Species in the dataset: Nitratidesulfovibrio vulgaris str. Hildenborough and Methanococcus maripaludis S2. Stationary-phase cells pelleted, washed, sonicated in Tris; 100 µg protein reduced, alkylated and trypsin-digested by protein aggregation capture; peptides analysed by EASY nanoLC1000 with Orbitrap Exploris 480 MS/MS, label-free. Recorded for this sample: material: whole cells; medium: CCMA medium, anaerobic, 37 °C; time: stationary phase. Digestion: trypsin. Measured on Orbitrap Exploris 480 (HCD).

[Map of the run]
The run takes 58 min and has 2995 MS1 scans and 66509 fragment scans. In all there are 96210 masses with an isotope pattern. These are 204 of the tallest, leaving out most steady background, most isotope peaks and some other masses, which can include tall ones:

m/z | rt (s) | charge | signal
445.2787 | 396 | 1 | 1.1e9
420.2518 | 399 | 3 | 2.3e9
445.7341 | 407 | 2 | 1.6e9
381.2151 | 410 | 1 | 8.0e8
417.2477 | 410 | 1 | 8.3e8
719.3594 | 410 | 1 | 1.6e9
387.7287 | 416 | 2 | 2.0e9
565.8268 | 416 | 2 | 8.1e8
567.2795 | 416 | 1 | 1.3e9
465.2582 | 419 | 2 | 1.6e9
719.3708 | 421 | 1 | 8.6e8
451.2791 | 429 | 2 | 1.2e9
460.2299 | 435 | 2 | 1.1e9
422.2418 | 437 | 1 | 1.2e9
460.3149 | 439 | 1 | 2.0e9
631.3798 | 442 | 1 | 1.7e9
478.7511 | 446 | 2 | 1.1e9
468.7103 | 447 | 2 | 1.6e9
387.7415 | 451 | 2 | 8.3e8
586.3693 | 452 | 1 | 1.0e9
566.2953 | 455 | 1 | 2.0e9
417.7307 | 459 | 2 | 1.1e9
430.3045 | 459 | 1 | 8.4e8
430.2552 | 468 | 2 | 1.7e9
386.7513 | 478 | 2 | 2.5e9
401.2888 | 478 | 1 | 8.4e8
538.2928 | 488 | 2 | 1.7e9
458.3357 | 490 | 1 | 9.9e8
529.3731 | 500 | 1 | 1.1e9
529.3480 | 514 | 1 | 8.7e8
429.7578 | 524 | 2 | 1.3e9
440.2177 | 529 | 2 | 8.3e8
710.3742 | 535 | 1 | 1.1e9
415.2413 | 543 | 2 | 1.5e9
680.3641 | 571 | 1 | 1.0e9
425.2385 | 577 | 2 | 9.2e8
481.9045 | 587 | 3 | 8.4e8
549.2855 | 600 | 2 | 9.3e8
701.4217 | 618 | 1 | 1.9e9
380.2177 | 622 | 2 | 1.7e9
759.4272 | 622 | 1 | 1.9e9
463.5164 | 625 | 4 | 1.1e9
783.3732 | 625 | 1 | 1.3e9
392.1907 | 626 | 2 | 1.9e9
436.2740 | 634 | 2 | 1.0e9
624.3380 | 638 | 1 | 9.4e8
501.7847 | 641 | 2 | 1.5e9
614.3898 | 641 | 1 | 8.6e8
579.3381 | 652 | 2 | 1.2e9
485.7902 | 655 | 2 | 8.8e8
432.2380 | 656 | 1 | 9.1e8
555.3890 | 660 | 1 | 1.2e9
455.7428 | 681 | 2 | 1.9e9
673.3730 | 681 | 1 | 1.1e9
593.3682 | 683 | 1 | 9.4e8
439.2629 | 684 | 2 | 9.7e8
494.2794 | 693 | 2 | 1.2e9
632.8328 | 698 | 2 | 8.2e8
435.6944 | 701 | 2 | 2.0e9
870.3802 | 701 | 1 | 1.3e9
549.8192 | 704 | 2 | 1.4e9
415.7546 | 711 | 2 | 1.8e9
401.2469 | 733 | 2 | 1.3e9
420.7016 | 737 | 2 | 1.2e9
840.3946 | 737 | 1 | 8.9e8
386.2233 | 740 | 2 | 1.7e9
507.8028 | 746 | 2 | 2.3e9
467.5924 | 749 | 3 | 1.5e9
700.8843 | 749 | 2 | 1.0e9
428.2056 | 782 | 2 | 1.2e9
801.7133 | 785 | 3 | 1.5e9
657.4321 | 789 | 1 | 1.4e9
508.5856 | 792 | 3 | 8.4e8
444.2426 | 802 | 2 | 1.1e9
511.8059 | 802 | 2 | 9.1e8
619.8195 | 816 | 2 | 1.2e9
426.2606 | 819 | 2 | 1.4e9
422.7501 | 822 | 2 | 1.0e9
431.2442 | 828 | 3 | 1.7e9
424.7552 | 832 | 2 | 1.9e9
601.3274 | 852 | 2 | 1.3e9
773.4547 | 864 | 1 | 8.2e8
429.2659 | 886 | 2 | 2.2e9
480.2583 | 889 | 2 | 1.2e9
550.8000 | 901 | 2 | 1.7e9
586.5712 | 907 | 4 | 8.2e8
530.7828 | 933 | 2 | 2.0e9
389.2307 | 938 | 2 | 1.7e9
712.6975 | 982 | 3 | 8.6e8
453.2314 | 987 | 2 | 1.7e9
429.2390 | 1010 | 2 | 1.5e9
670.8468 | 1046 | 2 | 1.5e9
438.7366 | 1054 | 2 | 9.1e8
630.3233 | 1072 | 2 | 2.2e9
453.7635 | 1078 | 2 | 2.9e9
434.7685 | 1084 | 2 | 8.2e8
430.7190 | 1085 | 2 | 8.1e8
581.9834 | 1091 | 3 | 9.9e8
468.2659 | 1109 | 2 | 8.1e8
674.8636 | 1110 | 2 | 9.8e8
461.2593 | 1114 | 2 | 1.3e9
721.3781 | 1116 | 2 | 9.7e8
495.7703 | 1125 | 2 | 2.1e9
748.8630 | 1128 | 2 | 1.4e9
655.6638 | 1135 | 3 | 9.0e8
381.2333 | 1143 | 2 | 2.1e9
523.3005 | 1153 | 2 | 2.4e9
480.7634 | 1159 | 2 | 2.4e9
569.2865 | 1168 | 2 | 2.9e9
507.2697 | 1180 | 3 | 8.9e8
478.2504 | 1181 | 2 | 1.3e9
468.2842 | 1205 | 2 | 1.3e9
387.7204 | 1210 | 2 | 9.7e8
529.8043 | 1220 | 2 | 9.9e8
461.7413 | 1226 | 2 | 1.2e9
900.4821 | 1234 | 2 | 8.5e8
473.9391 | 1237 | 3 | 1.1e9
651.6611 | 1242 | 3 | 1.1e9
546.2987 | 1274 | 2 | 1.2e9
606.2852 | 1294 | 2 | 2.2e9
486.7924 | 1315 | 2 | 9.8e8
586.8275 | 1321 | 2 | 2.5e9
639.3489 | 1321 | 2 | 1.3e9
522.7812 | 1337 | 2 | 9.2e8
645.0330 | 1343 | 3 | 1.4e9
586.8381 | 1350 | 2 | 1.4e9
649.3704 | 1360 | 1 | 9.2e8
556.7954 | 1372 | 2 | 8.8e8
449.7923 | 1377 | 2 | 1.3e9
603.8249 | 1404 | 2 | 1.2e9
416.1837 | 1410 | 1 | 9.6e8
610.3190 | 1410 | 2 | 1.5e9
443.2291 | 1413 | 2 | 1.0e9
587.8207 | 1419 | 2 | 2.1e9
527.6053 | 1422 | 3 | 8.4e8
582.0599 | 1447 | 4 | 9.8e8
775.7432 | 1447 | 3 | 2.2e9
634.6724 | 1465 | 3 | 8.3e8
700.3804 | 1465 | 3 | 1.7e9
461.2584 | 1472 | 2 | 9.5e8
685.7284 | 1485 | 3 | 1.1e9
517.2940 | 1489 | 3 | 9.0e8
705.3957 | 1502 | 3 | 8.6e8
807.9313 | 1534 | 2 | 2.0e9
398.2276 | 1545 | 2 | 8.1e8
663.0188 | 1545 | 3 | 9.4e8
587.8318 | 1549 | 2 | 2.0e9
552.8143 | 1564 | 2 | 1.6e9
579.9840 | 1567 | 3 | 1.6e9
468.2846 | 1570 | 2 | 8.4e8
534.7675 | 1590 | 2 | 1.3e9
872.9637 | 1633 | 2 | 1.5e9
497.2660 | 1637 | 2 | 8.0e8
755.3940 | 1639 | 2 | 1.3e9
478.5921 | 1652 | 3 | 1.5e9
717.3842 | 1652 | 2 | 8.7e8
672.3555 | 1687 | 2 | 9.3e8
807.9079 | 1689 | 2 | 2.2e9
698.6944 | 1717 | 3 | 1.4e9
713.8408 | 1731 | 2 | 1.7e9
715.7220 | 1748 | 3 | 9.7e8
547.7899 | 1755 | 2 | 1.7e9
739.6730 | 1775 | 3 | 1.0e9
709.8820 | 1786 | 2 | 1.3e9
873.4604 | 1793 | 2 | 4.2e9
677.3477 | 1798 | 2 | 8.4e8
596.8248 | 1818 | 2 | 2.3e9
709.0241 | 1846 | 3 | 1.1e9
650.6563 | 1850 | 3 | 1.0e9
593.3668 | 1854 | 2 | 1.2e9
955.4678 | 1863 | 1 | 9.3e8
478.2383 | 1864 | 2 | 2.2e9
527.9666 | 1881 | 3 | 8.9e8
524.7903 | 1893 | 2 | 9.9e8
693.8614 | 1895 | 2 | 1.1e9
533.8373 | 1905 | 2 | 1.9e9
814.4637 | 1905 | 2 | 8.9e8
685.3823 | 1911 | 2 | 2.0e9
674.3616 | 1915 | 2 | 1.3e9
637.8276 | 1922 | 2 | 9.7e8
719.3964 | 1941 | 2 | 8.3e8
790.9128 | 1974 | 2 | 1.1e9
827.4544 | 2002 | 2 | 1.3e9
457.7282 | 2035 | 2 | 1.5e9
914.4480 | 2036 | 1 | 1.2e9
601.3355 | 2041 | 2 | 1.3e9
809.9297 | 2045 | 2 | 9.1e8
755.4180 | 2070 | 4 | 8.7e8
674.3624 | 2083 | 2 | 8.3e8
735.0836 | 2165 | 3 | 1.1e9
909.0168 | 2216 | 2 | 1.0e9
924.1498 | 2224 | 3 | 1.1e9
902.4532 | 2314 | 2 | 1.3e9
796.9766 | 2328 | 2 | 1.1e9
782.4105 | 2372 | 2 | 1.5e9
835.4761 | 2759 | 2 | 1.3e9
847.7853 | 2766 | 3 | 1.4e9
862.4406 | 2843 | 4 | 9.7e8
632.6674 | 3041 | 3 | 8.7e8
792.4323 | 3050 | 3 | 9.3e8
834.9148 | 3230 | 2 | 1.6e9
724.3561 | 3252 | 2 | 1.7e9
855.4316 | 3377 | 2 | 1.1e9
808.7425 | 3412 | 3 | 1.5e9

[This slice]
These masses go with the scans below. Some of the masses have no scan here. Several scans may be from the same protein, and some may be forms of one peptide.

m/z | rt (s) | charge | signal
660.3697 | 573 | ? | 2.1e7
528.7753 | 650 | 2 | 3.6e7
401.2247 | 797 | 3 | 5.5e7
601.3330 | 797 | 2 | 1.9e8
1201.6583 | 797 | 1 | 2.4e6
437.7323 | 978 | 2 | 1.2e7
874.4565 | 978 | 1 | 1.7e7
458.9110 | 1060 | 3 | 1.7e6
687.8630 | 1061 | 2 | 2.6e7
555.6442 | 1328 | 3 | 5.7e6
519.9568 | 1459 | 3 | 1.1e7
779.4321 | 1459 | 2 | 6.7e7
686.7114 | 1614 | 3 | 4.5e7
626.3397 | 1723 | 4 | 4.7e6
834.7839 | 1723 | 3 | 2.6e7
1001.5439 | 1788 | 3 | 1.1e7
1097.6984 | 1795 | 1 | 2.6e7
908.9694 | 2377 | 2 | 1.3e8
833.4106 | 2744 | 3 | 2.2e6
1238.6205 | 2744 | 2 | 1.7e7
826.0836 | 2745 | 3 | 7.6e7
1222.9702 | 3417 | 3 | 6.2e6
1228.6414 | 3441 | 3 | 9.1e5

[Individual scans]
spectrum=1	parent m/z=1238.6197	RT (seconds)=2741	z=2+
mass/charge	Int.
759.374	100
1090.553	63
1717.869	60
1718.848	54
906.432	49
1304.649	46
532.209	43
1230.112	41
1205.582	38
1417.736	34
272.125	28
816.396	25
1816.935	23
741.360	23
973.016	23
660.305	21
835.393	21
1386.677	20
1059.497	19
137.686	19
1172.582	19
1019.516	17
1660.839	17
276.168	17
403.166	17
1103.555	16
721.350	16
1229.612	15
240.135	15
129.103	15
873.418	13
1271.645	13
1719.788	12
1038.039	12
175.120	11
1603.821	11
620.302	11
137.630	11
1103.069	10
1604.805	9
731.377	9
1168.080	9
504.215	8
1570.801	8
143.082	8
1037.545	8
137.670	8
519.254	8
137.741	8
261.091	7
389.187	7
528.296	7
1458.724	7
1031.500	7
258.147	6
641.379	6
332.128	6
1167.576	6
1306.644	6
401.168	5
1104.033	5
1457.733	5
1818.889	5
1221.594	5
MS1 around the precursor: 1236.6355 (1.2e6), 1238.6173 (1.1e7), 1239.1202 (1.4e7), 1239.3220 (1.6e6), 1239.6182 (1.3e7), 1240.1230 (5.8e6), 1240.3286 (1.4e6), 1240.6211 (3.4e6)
Annotated peaks:
y1: 175.12
y2: 276.17
y4: 519.25
y5: 620.30
y6: 721.35
y7: 835.39
y8: 906.43
y9: 1019.52
y10: 1090.55
y11: 1205.58
y12: 1304.65
y13: 1417.74
y14: 1603.82
y15: 1660.84
y16: 1717.87
y17: 1816.94
y18(2+): 973.02
y19(2+): 1037.55
y21(2+): 1167.58
b2: 143.08
b3: 272.13
b4: 403.17
b5: 532.21
b6: 660.31
b7: 759.37
b8: 816.40
b9: 873.42
b10: 1059.50
b11: 1172.58
b12: 1271.65
b13: 1386.68
b15: 1570.80
b7-H2O: 741.36
a5: 504.22
a7: 731.38
a10: 1031.50
precursor-H2O(2+): 1229.61
precursor-NH3(2+): 1230.11
internal EK-H2O: 240.14
internal EK: 258.15
internal EM: 261.09
internal AEM: 332.13
internal MEK: 389.19
y19(2+) 13C: 1038.04
y21(2+) 13C: 1168.08
Rank 1: AAEMEKVGGWIVDAIANTTNETR
How sure: 99%

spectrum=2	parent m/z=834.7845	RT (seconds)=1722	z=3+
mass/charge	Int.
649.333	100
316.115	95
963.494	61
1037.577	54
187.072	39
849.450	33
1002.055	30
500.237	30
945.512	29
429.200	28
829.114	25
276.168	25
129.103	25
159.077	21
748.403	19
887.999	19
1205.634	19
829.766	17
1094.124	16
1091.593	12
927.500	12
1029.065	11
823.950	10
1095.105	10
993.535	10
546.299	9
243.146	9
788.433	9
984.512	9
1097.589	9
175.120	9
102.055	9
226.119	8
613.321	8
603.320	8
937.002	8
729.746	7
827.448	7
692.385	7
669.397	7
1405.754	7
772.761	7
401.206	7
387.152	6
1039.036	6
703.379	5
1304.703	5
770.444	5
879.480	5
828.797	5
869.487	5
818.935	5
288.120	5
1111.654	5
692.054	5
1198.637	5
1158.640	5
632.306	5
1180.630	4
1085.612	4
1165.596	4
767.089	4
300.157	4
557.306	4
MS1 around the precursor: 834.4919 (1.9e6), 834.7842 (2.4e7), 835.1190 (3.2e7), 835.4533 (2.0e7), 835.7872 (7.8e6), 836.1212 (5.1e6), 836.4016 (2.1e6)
Annotated peaks:
y1: 175.12
y2: 276.17
y5: 649.33
y6: 748.40
y7: 849.45
y8: 963.49
y9: 1091.59
y9(2+): 546.30
y10: 1205.63
y10(2+): 603.32
y11: 1304.70
y12: 1405.75
y12(2+): 703.38
y14(2+): 788.43
y15(2+): 823.95
y16(2+): 888.00
y17(2+): 945.51
y18(2+): 1002.06
y19(2+): 1037.58
y20(2+): 1094.12
y20(3+): 729.75
y21(2+): 1158.64
y21(3+): 772.76
b2: 187.07
b3: 316.12
b4: 429.20
b5: 500.24
b6: 613.32
b10: 984.51
b11: 1097.59
b12: 1198.64
b16(2+): 827.45
b18(2+): 927.50
y5-NH3: 632.31
y16-NH3(2+): 879.48
y17-NH3(2+): 937.00
y18-NH3(2+): 993.54
y19-NH3(2+): 1029.07
y20-NH3(2+): 1085.61
b12-H2O: 1180.63
b16-NH3(2+): 818.94
a2: 159.08
a3: 288.12
a4: 401.21
precursor-NH3(3+): 829.11
internal NK: 243.15
internal ALD: 300.16
imm. E: 102.06
Rank 1: DAEIALDKAGITVNKNTVPFETR
How sure: 99%

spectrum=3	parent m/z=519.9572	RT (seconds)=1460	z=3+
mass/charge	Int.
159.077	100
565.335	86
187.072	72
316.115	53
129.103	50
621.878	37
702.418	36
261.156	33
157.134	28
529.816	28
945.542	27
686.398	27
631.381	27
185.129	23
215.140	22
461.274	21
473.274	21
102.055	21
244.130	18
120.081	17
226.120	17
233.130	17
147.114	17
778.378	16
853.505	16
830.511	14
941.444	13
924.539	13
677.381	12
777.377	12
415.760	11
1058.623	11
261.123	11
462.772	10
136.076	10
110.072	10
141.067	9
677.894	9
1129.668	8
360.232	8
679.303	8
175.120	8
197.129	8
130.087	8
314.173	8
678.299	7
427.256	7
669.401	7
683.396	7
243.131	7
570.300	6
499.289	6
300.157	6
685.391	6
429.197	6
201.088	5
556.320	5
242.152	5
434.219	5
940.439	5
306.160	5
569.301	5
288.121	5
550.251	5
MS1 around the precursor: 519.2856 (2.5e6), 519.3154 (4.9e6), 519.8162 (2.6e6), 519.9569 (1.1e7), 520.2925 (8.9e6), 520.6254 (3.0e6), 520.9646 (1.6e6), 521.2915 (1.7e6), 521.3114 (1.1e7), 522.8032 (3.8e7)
Compared with scan 2, this peptide measures about 944.48 Da lighter. Shared peaks include scan 2's b2, b3 and b4. Moved by the same mass, divided by the ion's charge: that scan's y9 to 147.11 (y1 here), y10 to 261.16 (y2 here), y12 to 461.27 (y4 here), y16(2+) to 415.76 (y8(2+) here), y17(2+) to 473.27 (y9(2+) here).
Annotated peaks:
y1: 147.11
y2: 261.16
y4: 461.27
y6: 631.38
y7: 702.42
y8: 830.51
y8(2+): 415.76
y9: 945.54
y9(2+): 473.27
y10: 1058.62
y10(2+): 529.82
y11: 1129.67
y11(2+): 565.34
y12(2+): 621.88
y13(2+): 686.40
b2: 187.07
b3: 316.12
b4: 429.20
y1-H2O: 129.10
y1-NH3: 130.09
y2-NH3: 244.13
y7-NH3: 685.39
a2: 159.08
a3: 288.12
internal IA-CO: 157.13
internal IA: 185.13
internal IT-H2O: 197.13
internal AE: 201.09
internal IT: 215.14
internal AGI: 242.15
internal ALD: 300.16
internal AEI: 314.17
internal EIAL: 427.26
imm. E: 102.06
Rank 1: DAEIALDKAGITVNK
How sure: 99%

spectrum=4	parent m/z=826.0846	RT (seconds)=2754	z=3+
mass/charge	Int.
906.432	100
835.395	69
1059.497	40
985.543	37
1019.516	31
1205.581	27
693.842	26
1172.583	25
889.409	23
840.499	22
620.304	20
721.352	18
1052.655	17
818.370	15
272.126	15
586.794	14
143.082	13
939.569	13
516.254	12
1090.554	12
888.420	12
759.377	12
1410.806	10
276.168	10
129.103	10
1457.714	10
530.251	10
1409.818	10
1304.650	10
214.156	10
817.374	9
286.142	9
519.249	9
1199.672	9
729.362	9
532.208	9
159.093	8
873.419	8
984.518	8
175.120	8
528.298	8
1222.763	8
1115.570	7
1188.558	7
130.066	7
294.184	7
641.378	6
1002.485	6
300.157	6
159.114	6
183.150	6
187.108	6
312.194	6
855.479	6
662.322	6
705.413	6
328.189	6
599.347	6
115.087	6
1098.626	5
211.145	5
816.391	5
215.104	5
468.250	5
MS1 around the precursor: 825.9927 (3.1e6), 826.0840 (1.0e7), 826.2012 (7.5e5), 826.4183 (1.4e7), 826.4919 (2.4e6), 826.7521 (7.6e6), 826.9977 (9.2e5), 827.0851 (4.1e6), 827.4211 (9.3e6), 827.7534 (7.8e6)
The same neutral mass as scan 1, at another charge and at about the same time. Shared peaks include scan 1's y5, y6, y7, y8, y9, y10, y11 and y12.
Annotated peaks:
y1: 175.12
y2: 276.17
y5: 620.30
y6: 721.35
y7: 835.40
y8: 906.43
y9: 1019.52
y10: 1090.55
y11: 1205.58
y12: 1304.65
b2: 143.08
b3: 272.13
b5: 532.21
b7: 759.38
b8: 816.39
b9: 873.42
b10: 1059.50
b10(2+): 530.25
b11: 1172.58
b11(2+): 586.79
b13(2+): 693.84
b14: 1457.71
b14(2+): 729.36
y7-NH3: 818.37
y8-H2O: 888.42
y8-NH3: 889.41
y9-NH3: 1002.49
y11-NH3: 1188.56
a2: 115.09
internal VD: 215.10
internal VDA: 286.14
internal DAI: 300.16
internal IVD: 328.19
imm. W: 159.09
Rank 1: AAEMEKVGGWIVDAIANTTNETR
How sure: 99%
Further peaks fit a co-eluting peptide: SVLEGIIVPLAVVDAR (2+), giving b2 187.11, y8 840.50, y9 939.57, y10 1052.66, y12 1222.76

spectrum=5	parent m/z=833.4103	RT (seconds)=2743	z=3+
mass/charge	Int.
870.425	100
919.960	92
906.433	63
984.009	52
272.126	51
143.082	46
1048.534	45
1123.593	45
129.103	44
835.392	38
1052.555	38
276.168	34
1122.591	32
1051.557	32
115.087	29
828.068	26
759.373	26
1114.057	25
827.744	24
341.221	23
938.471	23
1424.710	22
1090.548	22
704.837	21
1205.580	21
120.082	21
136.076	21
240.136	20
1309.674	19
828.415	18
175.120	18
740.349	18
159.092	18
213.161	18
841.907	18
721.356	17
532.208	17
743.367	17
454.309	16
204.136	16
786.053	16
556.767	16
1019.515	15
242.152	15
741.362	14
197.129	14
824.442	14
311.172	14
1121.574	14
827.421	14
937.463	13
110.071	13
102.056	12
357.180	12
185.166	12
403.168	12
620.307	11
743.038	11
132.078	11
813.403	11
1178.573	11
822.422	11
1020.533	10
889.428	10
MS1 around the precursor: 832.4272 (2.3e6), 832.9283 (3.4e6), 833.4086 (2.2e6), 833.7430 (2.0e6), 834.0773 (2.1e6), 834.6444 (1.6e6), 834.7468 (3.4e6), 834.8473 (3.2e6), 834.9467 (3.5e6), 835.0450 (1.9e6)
Compared with scan 4, this peptide measures about 21.98 Da heavier. The peaks in common include that scan's y1, y2, y5, y6, y7, y8, y9 and y10. Moved by the same mass, divided by the ion's charge: scan 4's b13(2+) to 704.84, b14(2+) to 740.35.
Annotated peaks:
y1: 175.12
y2: 276.17
y5: 620.31
y6: 721.36
y7: 835.39
y8: 906.43
y9: 1019.52
y10: 1090.55
y14(2+): 813.40
y15(2+): 841.91
y16(2+): 870.43
y17(2+): 919.96
y18(2+): 984.01
y19(2+): 1048.53
y20(2+): 1114.06
y20(3+): 743.04
y21(2+): 1178.57
y21(3+): 786.05
b2: 143.08
b3: 272.13
b4: 403.17
b5: 532.21
b7: 759.37
b13(2+): 704.84
b14(2+): 740.35
b17(2+): 889.43
y22-NH3(2+): 1205.58
b7-H2O: 741.36
a2: 115.09
precursor-NH3(3+): 827.74
internal IV-CO: 185.17
internal IV: 213.16
imm. E: 102.06
imm. W: 159.09
y20(3+) 13C: 743.37
Rank 1: AAEMEKVGGWIVDAIANTTNETR with a sodium ion in place of a proton (+21.982 Da); the site is not settled
How sure: 90%

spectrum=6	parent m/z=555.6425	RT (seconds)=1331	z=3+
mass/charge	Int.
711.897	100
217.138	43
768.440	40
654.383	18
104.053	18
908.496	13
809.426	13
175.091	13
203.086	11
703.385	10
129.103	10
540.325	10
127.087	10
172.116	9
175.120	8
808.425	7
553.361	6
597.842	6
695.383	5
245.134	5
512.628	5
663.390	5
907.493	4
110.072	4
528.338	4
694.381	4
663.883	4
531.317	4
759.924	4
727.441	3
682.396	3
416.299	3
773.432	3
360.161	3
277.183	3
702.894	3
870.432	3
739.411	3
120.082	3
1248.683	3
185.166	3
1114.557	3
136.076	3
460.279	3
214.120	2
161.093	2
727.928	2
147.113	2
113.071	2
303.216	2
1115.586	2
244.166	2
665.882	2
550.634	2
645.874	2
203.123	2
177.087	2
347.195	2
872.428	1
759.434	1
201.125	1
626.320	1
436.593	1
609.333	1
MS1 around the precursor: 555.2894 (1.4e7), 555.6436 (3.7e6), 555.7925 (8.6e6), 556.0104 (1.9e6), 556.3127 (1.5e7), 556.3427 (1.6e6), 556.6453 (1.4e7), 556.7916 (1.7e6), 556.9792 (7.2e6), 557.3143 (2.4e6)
Annotated peaks: none made
Rank 1: unidentified
Several fragments fit a peptide of similar m/z: AMVNYALEAK (2+), giving y1 147.11, b2 203.09, y3 347.20, y4 460.28, y5 531.32, y6 694.38, y7 808.43, y8 907.49

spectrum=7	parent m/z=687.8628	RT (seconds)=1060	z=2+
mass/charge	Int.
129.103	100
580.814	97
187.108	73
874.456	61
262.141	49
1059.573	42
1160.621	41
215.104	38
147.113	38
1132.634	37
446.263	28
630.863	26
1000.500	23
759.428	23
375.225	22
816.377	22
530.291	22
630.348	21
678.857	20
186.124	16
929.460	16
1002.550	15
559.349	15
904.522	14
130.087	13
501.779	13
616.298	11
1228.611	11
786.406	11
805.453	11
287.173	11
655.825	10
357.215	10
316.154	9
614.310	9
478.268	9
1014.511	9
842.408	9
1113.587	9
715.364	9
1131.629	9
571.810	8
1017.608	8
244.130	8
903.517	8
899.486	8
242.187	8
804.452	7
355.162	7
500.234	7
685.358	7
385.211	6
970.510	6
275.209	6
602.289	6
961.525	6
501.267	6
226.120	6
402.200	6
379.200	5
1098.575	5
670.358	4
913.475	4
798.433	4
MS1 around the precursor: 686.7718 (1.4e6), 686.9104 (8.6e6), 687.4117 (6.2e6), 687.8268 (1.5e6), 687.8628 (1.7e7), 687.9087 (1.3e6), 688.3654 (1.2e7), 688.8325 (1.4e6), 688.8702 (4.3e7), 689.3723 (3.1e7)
Annotated peaks:
y1: 147.11
y2: 262.14
y3: 375.23
y4: 446.26
y5: 559.35
y7: 759.43
y8: 874.46
y9: 1002.55
y9(2+): 501.78
y10: 1059.57
y10(2+): 530.29
y11: 1160.62
y11(2+): 580.81
y12(2+): 630.35
b2: 215.10
b3: 316.15
b5: 501.27
b6: 616.30
b8: 816.38
b9: 929.46
b10: 1000.50
b11: 1113.59
b12: 1228.61
y1-H2O: 129.10
y1-NH3: 130.09
y2-H2O: 244.13
y3-H2O: 357.22
y11-H2O(2+): 571.81
b4-H2O: 355.16
a2: 187.11
precursor-H2O(2+): 678.86
internal GK: 186.12
internal TGK: 287.17
internal AEIA: 385.21
internal TGKD: 402.20
Rank 1: DVTGKDAEIALDK
How sure: 99%

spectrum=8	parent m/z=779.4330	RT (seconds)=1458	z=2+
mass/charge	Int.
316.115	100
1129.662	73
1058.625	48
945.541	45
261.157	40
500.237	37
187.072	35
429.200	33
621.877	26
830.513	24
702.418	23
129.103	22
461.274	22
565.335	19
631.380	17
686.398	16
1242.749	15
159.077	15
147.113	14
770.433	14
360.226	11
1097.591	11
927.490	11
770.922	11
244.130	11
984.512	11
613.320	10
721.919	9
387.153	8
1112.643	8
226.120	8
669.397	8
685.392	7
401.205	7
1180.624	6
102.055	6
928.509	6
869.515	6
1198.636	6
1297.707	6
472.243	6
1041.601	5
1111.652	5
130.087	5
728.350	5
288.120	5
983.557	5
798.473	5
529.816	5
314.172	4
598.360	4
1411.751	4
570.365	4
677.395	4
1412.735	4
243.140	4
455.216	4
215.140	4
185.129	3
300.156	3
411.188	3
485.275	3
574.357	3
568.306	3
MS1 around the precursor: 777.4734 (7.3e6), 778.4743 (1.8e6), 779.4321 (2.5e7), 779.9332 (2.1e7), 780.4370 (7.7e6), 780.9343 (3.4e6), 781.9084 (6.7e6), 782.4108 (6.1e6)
The same neutral mass as scan 3, in a different charge state and at about the same time. The peaks in common include that scan's y8, y9, y10, y10(2+), y11, y11(2+), y12(2+) and y13(2+).
Annotated peaks:
y1: 147.11
y2: 261.16
y3: 360.23
y4: 461.27
y5: 574.36
y6: 631.38
y7: 702.42
y8: 830.51
y9: 945.54
y10: 1058.63
y10(2+): 529.82
y11: 1129.66
y11(2+): 565.34
y12: 1242.75
y12(2+): 621.88
y13(2+): 686.40
y14(2+): 721.92
b2: 187.07
b3: 316.12
b4: 429.20
b5: 500.24
b6: 613.32
b7: 728.35
b9: 927.49
b10: 984.51
b11: 1097.59
b12: 1198.64
b13: 1297.71
b14: 1411.75
y1-H2O: 129.10
y1-NH3: 130.09
y2-NH3: 244.13
y7-NH3: 685.39
y9-NH3: 928.51
y10-NH3: 1041.60
y11-H2O: 1111.65
y11-NH3: 1112.64
y13-H2O(2+): 677.40
b4-H2O: 411.19
b12-H2O: 1180.62
a2: 159.08
a3: 288.12
a4: 401.21
a5: 472.24
precursor-H2O(2+): 770.43
precursor-NH3(2+): 770.92
internal IA: 185.13
internal IT: 215.14
internal ALD: 300.16
internal AEI: 314.17
imm. E: 102.06
Rank 1: DAEIALDKAGITVNK
How sure: 99%

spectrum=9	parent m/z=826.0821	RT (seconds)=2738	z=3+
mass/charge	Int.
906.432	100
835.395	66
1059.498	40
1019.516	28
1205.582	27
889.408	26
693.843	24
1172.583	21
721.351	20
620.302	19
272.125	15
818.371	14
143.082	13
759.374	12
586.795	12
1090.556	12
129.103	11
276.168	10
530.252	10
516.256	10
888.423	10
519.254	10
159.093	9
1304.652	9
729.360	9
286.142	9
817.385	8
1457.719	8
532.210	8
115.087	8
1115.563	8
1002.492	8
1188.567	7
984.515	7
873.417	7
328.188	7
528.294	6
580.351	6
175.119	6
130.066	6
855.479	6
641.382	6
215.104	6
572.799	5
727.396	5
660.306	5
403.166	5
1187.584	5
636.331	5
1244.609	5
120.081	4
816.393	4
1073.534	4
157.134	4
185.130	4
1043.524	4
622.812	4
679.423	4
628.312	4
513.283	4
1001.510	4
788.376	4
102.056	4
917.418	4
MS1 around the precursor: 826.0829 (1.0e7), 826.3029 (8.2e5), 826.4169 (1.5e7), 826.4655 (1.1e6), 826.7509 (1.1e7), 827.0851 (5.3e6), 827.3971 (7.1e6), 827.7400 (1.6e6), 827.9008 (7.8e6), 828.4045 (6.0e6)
The same neutral mass as scan 1, at another charge and at about the same time. Recurring here: scan 1's y5, y6, y7, y8, y9, y10, y11 and y12.
Annotated peaks:
y1: 175.12
y2: 276.17
y4: 519.25
y5: 620.30
y6: 721.35
y7: 835.40
y8: 906.43
y9: 1019.52
y10: 1090.56
y11: 1205.58
y12: 1304.65
b2: 143.08
b3: 272.13
b4: 403.17
b5: 532.21
b6: 660.31
b7: 759.37
b8: 816.39
b9: 873.42
b10: 1059.50
b10(2+): 530.25
b11: 1172.58
b11(2+): 586.80
b12(2+): 636.33
b13(2+): 693.84
b14: 1457.72
b14(2+): 729.36
y7-H2O: 817.39
y7-NH3: 818.37
y8-H2O: 888.42
y8-NH3: 889.41
y9-H2O: 1001.51
y9-NH3: 1002.49
y10-NH3: 1073.53
a2: 115.09
internal AI-CO: 157.13
internal AI: 185.13
internal VD: 215.10
internal VDA: 286.14
internal IVD: 328.19
imm. E: 102.06
imm. W: 159.09
Rank 1: AAEMEKVGGWIVDAIANTTNETR
How sure: 99%

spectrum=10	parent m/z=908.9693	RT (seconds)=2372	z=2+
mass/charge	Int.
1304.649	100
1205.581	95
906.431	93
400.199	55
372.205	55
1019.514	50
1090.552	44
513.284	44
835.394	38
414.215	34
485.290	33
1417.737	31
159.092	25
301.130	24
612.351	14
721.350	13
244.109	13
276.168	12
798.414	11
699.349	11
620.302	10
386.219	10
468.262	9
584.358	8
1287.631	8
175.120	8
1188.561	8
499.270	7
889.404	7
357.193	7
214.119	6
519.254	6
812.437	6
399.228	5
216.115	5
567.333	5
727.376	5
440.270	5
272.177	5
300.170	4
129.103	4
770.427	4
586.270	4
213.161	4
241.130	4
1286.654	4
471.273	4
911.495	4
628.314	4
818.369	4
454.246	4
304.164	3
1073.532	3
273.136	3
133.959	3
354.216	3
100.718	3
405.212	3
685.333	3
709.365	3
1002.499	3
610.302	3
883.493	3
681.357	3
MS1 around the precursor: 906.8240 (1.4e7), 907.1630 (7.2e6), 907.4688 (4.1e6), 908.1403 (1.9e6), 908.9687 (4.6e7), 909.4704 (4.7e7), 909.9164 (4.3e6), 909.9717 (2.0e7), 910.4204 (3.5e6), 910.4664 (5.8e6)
Relative to scan 9, this peptide measures about 659.30 Da lighter. Shared peaks include scan 9's y5, y6, y7, y8, y9, y10, y11 and y12. Moved by the same mass: that scan's b9 to 214.12 (b3 here), b10 to 400.20 (b4 here), b11 to 513.28 (b5 here), b14 to 798.41 (b8 here).
Annotated peaks:
y1: 175.12
y2: 276.17
y3: 405.21
y4: 519.25
y5: 620.30
y6: 721.35
y7: 835.39
y8: 906.43
y9: 1019.51
y10: 1090.55
y11: 1205.58
y12: 1304.65
y13: 1417.74
y13(2+): 709.37
b3: 214.12
b4: 400.20
b5: 513.28
b6: 612.35
b7: 727.38
b8: 798.41
b9: 911.50
y7-NH3: 818.37
y8-NH3: 889.40
y10-NH3: 1073.53
y11-NH3: 1188.56
y12-NH3: 1287.63
a2: 129.10
a4: 372.21
a5: 485.29
a6: 584.36
a8: 770.43
internal IV: 213.16
internal GW-CO: 216.12
internal GW: 244.11
internal WI-CO: 272.18
internal WI: 300.17
internal GGW: 301.13
internal GWI: 357.19
internal IVDA: 399.23
internal GGWI: 414.22
imm. W: 159.09
Rank 1: VGGWIVDAIANTTNETR
How sure: 99%

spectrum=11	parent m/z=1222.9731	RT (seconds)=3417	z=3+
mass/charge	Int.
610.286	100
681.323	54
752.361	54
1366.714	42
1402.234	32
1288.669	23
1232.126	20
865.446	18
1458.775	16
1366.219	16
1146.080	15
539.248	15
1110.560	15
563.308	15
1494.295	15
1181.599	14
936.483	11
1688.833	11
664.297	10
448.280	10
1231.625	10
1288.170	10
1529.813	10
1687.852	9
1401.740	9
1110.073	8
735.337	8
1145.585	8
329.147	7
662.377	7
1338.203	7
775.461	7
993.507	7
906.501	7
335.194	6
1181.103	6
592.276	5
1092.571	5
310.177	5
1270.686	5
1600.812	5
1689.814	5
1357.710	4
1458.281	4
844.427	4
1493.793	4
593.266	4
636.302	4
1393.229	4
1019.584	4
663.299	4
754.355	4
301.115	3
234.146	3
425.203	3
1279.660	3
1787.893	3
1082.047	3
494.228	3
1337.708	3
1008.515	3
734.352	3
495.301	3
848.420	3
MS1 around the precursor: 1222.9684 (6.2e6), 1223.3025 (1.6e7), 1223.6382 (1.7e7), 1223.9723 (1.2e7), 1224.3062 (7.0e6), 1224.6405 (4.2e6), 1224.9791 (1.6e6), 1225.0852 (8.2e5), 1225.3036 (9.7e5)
Annotated peaks:
y2: 234.15
y3: 335.19
y4: 448.28
y5: 563.31
y6: 662.38
y7: 775.46
y8: 906.50
y9: 1019.58
y11: 1270.69
y15: 1600.81
y16: 1687.85
y16(2+): 844.43
y21(2+): 1110.07
y22(2+): 1145.59
y23(2+): 1181.10
y24(2+): 1231.63
y25(2+): 1288.17
y26(2+): 1337.71
y27(2+): 1366.22
y28(2+): 1401.74
y29(2+): 1458.28
y30(2+): 1493.79
b3: 310.18
b4: 425.20
b5: 539.25
b6: 610.29
b7: 681.32
b8: 752.36
b9: 865.45
b10: 936.48
b11: 993.51
b12: 1092.57
y25-NH3(2+): 1279.66
y27-NH3(2+): 1357.71
y28-NH3(2+): 1393.23
b6-H2O: 592.28
b6-NH3: 593.27
b7-NH3: 664.30
b8-H2O: 734.35
b8-NH3: 735.34
b9-NH3: 848.42
internal DNA: 301.12
internal VDN: 329.15
y22(2+) 13C: 1146.08
y23(2+) 13C: 1181.60
y24(2+) 13C: 1232.13
y25(2+) 13C: 1288.67
y26(2+) 13C: 1338.20
y27(2+) 13C: 1366.71
Rank 1: [Gln->pyro-Glu]-QVVDNAAALAGVLTAAGFDLVSGGTDNHLMLVDLTSK
How sure: 99%

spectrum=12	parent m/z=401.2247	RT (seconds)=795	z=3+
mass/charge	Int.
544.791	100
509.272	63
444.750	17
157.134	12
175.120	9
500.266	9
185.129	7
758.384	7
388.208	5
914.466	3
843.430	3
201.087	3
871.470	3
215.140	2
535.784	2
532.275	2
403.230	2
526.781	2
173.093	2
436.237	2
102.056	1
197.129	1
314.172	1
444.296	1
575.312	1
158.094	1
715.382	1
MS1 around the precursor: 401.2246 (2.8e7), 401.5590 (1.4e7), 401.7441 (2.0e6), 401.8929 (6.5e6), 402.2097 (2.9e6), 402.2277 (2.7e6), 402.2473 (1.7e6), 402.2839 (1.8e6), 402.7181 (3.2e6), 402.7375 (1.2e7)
Annotated peaks:
y1: 175.12
y3: 403.23
y4: 532.28
y6(2+): 388.21
y7(2+): 444.75
y8(2+): 509.27
y9(2+): 544.79
b2: 185.13
b3: 314.17
y1-NH3: 158.09
y6-NH3: 758.38
y7-NH3: 871.47
y7-NH3(2+): 436.24
y8-H2O(2+): 500.27
y9-H2O(2+): 535.78
a2: 157.13
internal AE-CO: 173.09
internal AE: 201.09
imm. E: 102.06
Rank 1: LAEISREVER
How sure: 99%

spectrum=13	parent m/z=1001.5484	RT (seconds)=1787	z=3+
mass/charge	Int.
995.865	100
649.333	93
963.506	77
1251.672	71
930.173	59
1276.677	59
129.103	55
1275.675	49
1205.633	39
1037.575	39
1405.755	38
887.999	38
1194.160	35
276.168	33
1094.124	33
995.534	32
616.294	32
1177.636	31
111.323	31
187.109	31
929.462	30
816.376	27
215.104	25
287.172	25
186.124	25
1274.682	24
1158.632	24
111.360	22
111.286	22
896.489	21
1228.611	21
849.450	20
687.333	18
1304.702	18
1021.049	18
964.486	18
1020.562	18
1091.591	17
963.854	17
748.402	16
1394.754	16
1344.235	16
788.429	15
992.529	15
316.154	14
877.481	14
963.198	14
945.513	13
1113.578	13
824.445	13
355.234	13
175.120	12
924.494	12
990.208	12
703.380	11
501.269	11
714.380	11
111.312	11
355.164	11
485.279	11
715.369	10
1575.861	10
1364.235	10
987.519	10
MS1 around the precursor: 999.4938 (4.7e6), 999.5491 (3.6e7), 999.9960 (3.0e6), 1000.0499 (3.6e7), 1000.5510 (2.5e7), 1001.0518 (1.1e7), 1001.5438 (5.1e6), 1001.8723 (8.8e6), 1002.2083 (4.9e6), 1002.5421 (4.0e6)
Against scan 2, the neutral mass is about 500.29 Da heavier. Recurring here: scan 2's y12, y12(2+), y14(2+), y16(2+), y17(2+), y19(2+), y20(2+) and y21(2+). Moved by the same mass, divided by the ion's charge: scan 2's b18(2+) to 1177.64 (b23(2+) here).
Annotated peaks:
y1: 175.12
y2: 276.17
y5: 649.33
y6: 748.40
y7: 849.45
y8: 963.51
y9: 1091.59
y10: 1205.63
y11: 1304.70
y12: 1405.76
y12(2+): 703.38
y14: 1575.86
y14(2+): 788.43
y16(2+): 888.00
y17(2+): 945.51
y19(2+): 1037.58
y20(2+): 1094.12
y21(2+): 1158.63
y22(2+): 1194.16
y23(2+): 1251.67
y25(2+): 1344.24
y25(3+): 896.49
y26(2+): 1394.75
y26(3+): 930.17
y27(3+): 963.20
b2: 215.10
b3: 316.15
b5: 501.27
b6: 616.29
b7: 687.33
b8: 816.38
b9: 929.46
b11: 1113.58
b12: 1228.61
b14(2+): 714.38
b20(2+): 1020.56
b23(2+): 1177.64
b26(2+): 1364.24
b4-H2O: 355.16
a2: 187.11
precursor-H2O(3+): 995.53
precursor-NH3(3+): 995.87
internal GK: 186.12
internal TGK: 287.17
Rank 1: DVTGKDAEIALDKAGITVNKNTVPFETR
How sure: 90%

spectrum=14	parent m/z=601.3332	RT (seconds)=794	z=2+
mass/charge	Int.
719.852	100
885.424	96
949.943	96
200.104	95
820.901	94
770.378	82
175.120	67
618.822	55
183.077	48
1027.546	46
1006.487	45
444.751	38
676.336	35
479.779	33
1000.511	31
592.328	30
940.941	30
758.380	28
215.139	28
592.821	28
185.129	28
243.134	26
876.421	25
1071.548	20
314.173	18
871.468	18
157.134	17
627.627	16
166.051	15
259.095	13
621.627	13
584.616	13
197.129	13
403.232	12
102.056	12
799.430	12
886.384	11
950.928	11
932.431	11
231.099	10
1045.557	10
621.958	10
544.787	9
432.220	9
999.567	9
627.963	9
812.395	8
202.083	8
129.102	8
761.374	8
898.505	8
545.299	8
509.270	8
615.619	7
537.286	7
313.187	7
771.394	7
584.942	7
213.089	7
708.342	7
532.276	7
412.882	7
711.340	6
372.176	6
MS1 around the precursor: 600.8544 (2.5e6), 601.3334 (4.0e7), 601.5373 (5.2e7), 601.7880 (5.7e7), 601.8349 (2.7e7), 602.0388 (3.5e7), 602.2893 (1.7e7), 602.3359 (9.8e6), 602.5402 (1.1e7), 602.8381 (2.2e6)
The same neutral mass as scan 12, in a different charge state and at about the same time. The peaks in common include that scan's b2, b3, y1, y3, y4, y7(2+), y8(2+) and y9(2+).
Annotated peaks:
y1: 175.12
y3: 403.23
y4: 532.28
y7(2+): 444.75
y8(2+): 509.27
y9(2+): 544.79
b2: 185.13
b3: 314.17
b7: 799.43
b8: 898.51
b9: 1027.55
y6-NH3: 758.38
y7-NH3: 871.47
y8-NH3: 1000.51
y9-NH3: 1071.55
a2: 157.13
precursor-H2O(2+): 592.33
precursor-NH3(2+): 592.82
imm. E: 102.06
Rank 1: LAEISREVER
How sure: 99%

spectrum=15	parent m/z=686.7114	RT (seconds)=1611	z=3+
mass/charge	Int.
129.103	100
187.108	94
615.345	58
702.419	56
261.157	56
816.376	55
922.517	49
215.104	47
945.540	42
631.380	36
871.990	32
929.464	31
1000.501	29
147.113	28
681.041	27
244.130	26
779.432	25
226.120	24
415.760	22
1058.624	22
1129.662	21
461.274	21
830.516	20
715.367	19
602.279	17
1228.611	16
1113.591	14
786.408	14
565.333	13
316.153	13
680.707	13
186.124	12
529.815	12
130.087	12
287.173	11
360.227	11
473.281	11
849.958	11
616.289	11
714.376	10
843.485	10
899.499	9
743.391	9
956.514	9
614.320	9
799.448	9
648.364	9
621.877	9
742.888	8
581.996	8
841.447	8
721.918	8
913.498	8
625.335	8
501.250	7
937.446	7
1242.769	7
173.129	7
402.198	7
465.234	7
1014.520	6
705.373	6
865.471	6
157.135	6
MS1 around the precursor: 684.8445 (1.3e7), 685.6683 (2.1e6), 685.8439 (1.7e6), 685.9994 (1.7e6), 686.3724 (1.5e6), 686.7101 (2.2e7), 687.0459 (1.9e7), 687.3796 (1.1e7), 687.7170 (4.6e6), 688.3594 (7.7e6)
Against scan 8, this peptide measures about 500.26 Da heavier. Shared peaks include scan 8's y8, y9, y10, y10(2+), y11, y11(2+), y12(2+) and y14(2+). Shifted by that mass: scan 8's b3 to 816.38 (b8 here), b4 to 929.46 (b9 here), b5 to 1000.50 (b10 here), b6 to 1113.59 (b11 here), b7 to 1228.61 (b12 here).
Annotated peaks:
y1: 147.11
y2: 261.16
y3: 360.23
y4: 461.27
y6: 631.38
y7: 702.42
y8: 830.52
y8(2+): 415.76
y9: 945.54
y10: 1058.62
y10(2+): 529.82
y11: 1129.66
y11(2+): 565.33
y12(2+): 621.88
y14(2+): 721.92
y15(2+): 779.43
y16(2+): 843.49
y17(2+): 871.99
y18(2+): 922.52
y18(3+): 615.35
y19(3+): 648.36
b2: 215.10
b3: 316.15
b6: 616.29
b8: 816.38
b9: 929.46
b9(2+): 465.23
b10: 1000.50
b11: 1113.59
b12: 1228.61
b14(2+): 714.38
b15(2+): 742.89
b17(2+): 849.96
b19(2+): 956.51
y1-H2O: 129.10
y1-NH3: 130.09
y2-NH3: 244.13
b14-H2O(2+): 705.37
b17-NH3(2+): 841.45
a2: 187.11
precursor-H2O(3+): 680.71
precursor-NH3(3+): 681.04
internal GK: 186.12
internal TGK: 287.17
internal TGKD: 402.20
b15(2+) 13C: 743.39
Rank 1: DVTGKDAEIALDKAGITVNK
How sure: 99%

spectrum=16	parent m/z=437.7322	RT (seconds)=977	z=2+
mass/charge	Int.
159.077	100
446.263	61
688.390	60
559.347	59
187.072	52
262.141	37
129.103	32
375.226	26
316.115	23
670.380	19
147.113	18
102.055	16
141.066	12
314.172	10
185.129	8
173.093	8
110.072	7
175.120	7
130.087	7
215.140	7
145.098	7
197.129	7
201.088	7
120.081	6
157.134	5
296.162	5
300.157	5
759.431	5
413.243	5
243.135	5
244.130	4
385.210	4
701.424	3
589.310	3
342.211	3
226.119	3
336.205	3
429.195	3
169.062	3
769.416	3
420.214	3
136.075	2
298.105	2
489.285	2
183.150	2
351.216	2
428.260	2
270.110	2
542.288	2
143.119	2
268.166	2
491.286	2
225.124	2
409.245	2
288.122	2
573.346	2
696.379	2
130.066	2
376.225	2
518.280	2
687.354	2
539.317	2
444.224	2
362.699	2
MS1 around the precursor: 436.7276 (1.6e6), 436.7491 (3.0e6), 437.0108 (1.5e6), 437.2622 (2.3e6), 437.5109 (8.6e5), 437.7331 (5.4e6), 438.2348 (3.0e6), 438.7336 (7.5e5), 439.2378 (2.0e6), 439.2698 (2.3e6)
Relative to scan 7, the neutral mass is about 500.26 Da lighter. The peaks in common include that scan's y1, y2, y3, y4, y5 and y7. Shifted by that mass: scan 7's b8 to 316.12 (b3 here), b9 to 429.20 (b4 here).
Annotated peaks:
y1: 147.11
y2: 262.14
y3: 375.23
y4: 446.26
y5: 559.35
y6: 688.39
y7: 759.43
b2: 187.07
b3: 316.12
b4: 429.20
y1-H2O: 129.10
y1-NH3: 130.09
y2-H2O: 244.13
y6-H2O: 670.38
b2-H2O: 169.06
b3-H2O: 298.11
a2: 159.08
a3: 288.12
internal IA-CO: 157.13
internal AE-CO: 173.09
internal IA: 185.13
internal AE: 201.09
internal EI-CO: 215.14
internal EI-H2O: 225.12
internal EI: 243.14
internal AEI-H2O: 296.16
internal ALD: 300.16
internal AEI: 314.17
internal AEIA: 385.21
internal IALD: 413.24
imm. E: 102.06
Rank 1: DAEIALDK
How sure: 99%

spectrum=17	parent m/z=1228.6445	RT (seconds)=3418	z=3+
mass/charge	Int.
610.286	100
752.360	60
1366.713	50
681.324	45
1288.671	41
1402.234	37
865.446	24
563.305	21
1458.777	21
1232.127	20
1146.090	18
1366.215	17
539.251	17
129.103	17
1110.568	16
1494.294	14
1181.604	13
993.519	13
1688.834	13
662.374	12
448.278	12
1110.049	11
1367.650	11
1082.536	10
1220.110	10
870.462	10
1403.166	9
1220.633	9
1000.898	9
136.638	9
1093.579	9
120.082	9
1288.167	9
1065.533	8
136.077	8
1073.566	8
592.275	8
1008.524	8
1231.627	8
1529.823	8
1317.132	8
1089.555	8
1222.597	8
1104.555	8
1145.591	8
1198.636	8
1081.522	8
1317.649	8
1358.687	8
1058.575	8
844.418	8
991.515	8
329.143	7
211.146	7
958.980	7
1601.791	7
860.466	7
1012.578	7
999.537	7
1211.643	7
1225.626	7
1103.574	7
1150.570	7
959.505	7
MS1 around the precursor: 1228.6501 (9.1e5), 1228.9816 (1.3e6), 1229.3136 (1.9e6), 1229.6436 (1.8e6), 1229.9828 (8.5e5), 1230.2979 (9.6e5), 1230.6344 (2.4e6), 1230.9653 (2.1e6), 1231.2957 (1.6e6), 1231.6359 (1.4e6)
Compared with scan 11, this peptide measures about 17.01 Da heavier. Recurring here: that scan's y5, y6, y16(2+), y21(2+), y22(2+), y24(2+), y25(2+) and y27(2+).
Annotated peaks:
y4: 448.28
y5: 563.31
y6: 662.37
y16(2+): 844.42
y20(2+): 1081.52
y21(2+): 1110.05
y22(2+): 1145.59
y24(2+): 1231.63
y25(2+): 1288.17
y27(2+): 1366.22
y1-H2O: 129.10
y24-H2O(2+): 1222.60
b5-NH3: 539.25
b6-NH3: 610.29
b7-NH3: 681.32
b8-NH3: 752.36
b9-NH3: 865.45
b11-NH3: 993.52
imm. F: 120.08
y22(2+) 13C: 1146.09
y24(2+) 13C: 1232.13
y27(2+) 13C: 1366.71
Rank 1: QVVDNAAALAGVLTAAGFDLVSGGTDNHLMLVDLTSK
How sure: 90%

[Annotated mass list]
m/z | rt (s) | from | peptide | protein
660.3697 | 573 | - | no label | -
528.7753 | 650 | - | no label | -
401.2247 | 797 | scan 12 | LAEISREVER | glyA
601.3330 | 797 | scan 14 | LAEISREVER | glyA
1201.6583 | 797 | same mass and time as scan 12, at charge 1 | LAEISREVER | glyA
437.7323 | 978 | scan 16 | DAEIALDK | glyA
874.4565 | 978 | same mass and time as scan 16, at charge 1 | DAEIALDK | glyA
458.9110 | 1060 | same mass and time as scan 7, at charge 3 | DVTGKDAEIALDK | glyA
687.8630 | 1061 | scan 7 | DVTGKDAEIALDK | glyA
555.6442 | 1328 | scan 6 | no label | -
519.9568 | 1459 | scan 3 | DAEIALDKAGITVNK | glyA
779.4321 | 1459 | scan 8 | DAEIALDKAGITVNK | glyA
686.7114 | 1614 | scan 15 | DVTGKDAEIALDKAGITVNK | glyA
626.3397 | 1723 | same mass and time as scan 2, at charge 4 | DAEIALDKAGITVNKNTVPFETR | glyA
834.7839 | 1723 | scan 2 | DAEIALDKAGITVNKNTVPFETR | glyA
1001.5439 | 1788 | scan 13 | DVTGKDAEIALDKAGITVNKNTVPFETR | glyA
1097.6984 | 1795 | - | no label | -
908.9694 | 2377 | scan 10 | VGGWIVDAIANTTNETR | glyA
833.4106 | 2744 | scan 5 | AAEMEKVGGWIVDAIANTTNETR with a sodium ion in place of a proton (+21.982 Da) (unlocalised) | glyA
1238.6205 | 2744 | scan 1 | AAEMEKVGGWIVDAIANTTNETR | glyA
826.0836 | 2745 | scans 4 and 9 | AAEMEKVGGWIVDAIANTTNETR | glyA
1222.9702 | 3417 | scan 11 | [Gln->pyro-Glu]-QVVDNAAALAGVLTAAGFDLVSGGTDNHLMLVDLTSK | glyA
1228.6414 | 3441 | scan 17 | QVVDNAAALAGVLTAAGFDLVSGGTDNHLMLVDLTSK | glyA

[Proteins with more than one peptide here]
- Scans 1, 2, 3, 4, 5, 7, 8, 9, 10, 11, 12, 13, 14, 15, 16 and 17: 10 peptides of Serine hydroxymethyltransferase (glyA, Q72CT0, Nitratidesulfovibrio vulgaris). These scans cover residues 284-348 and 370-402 of its 412 residues.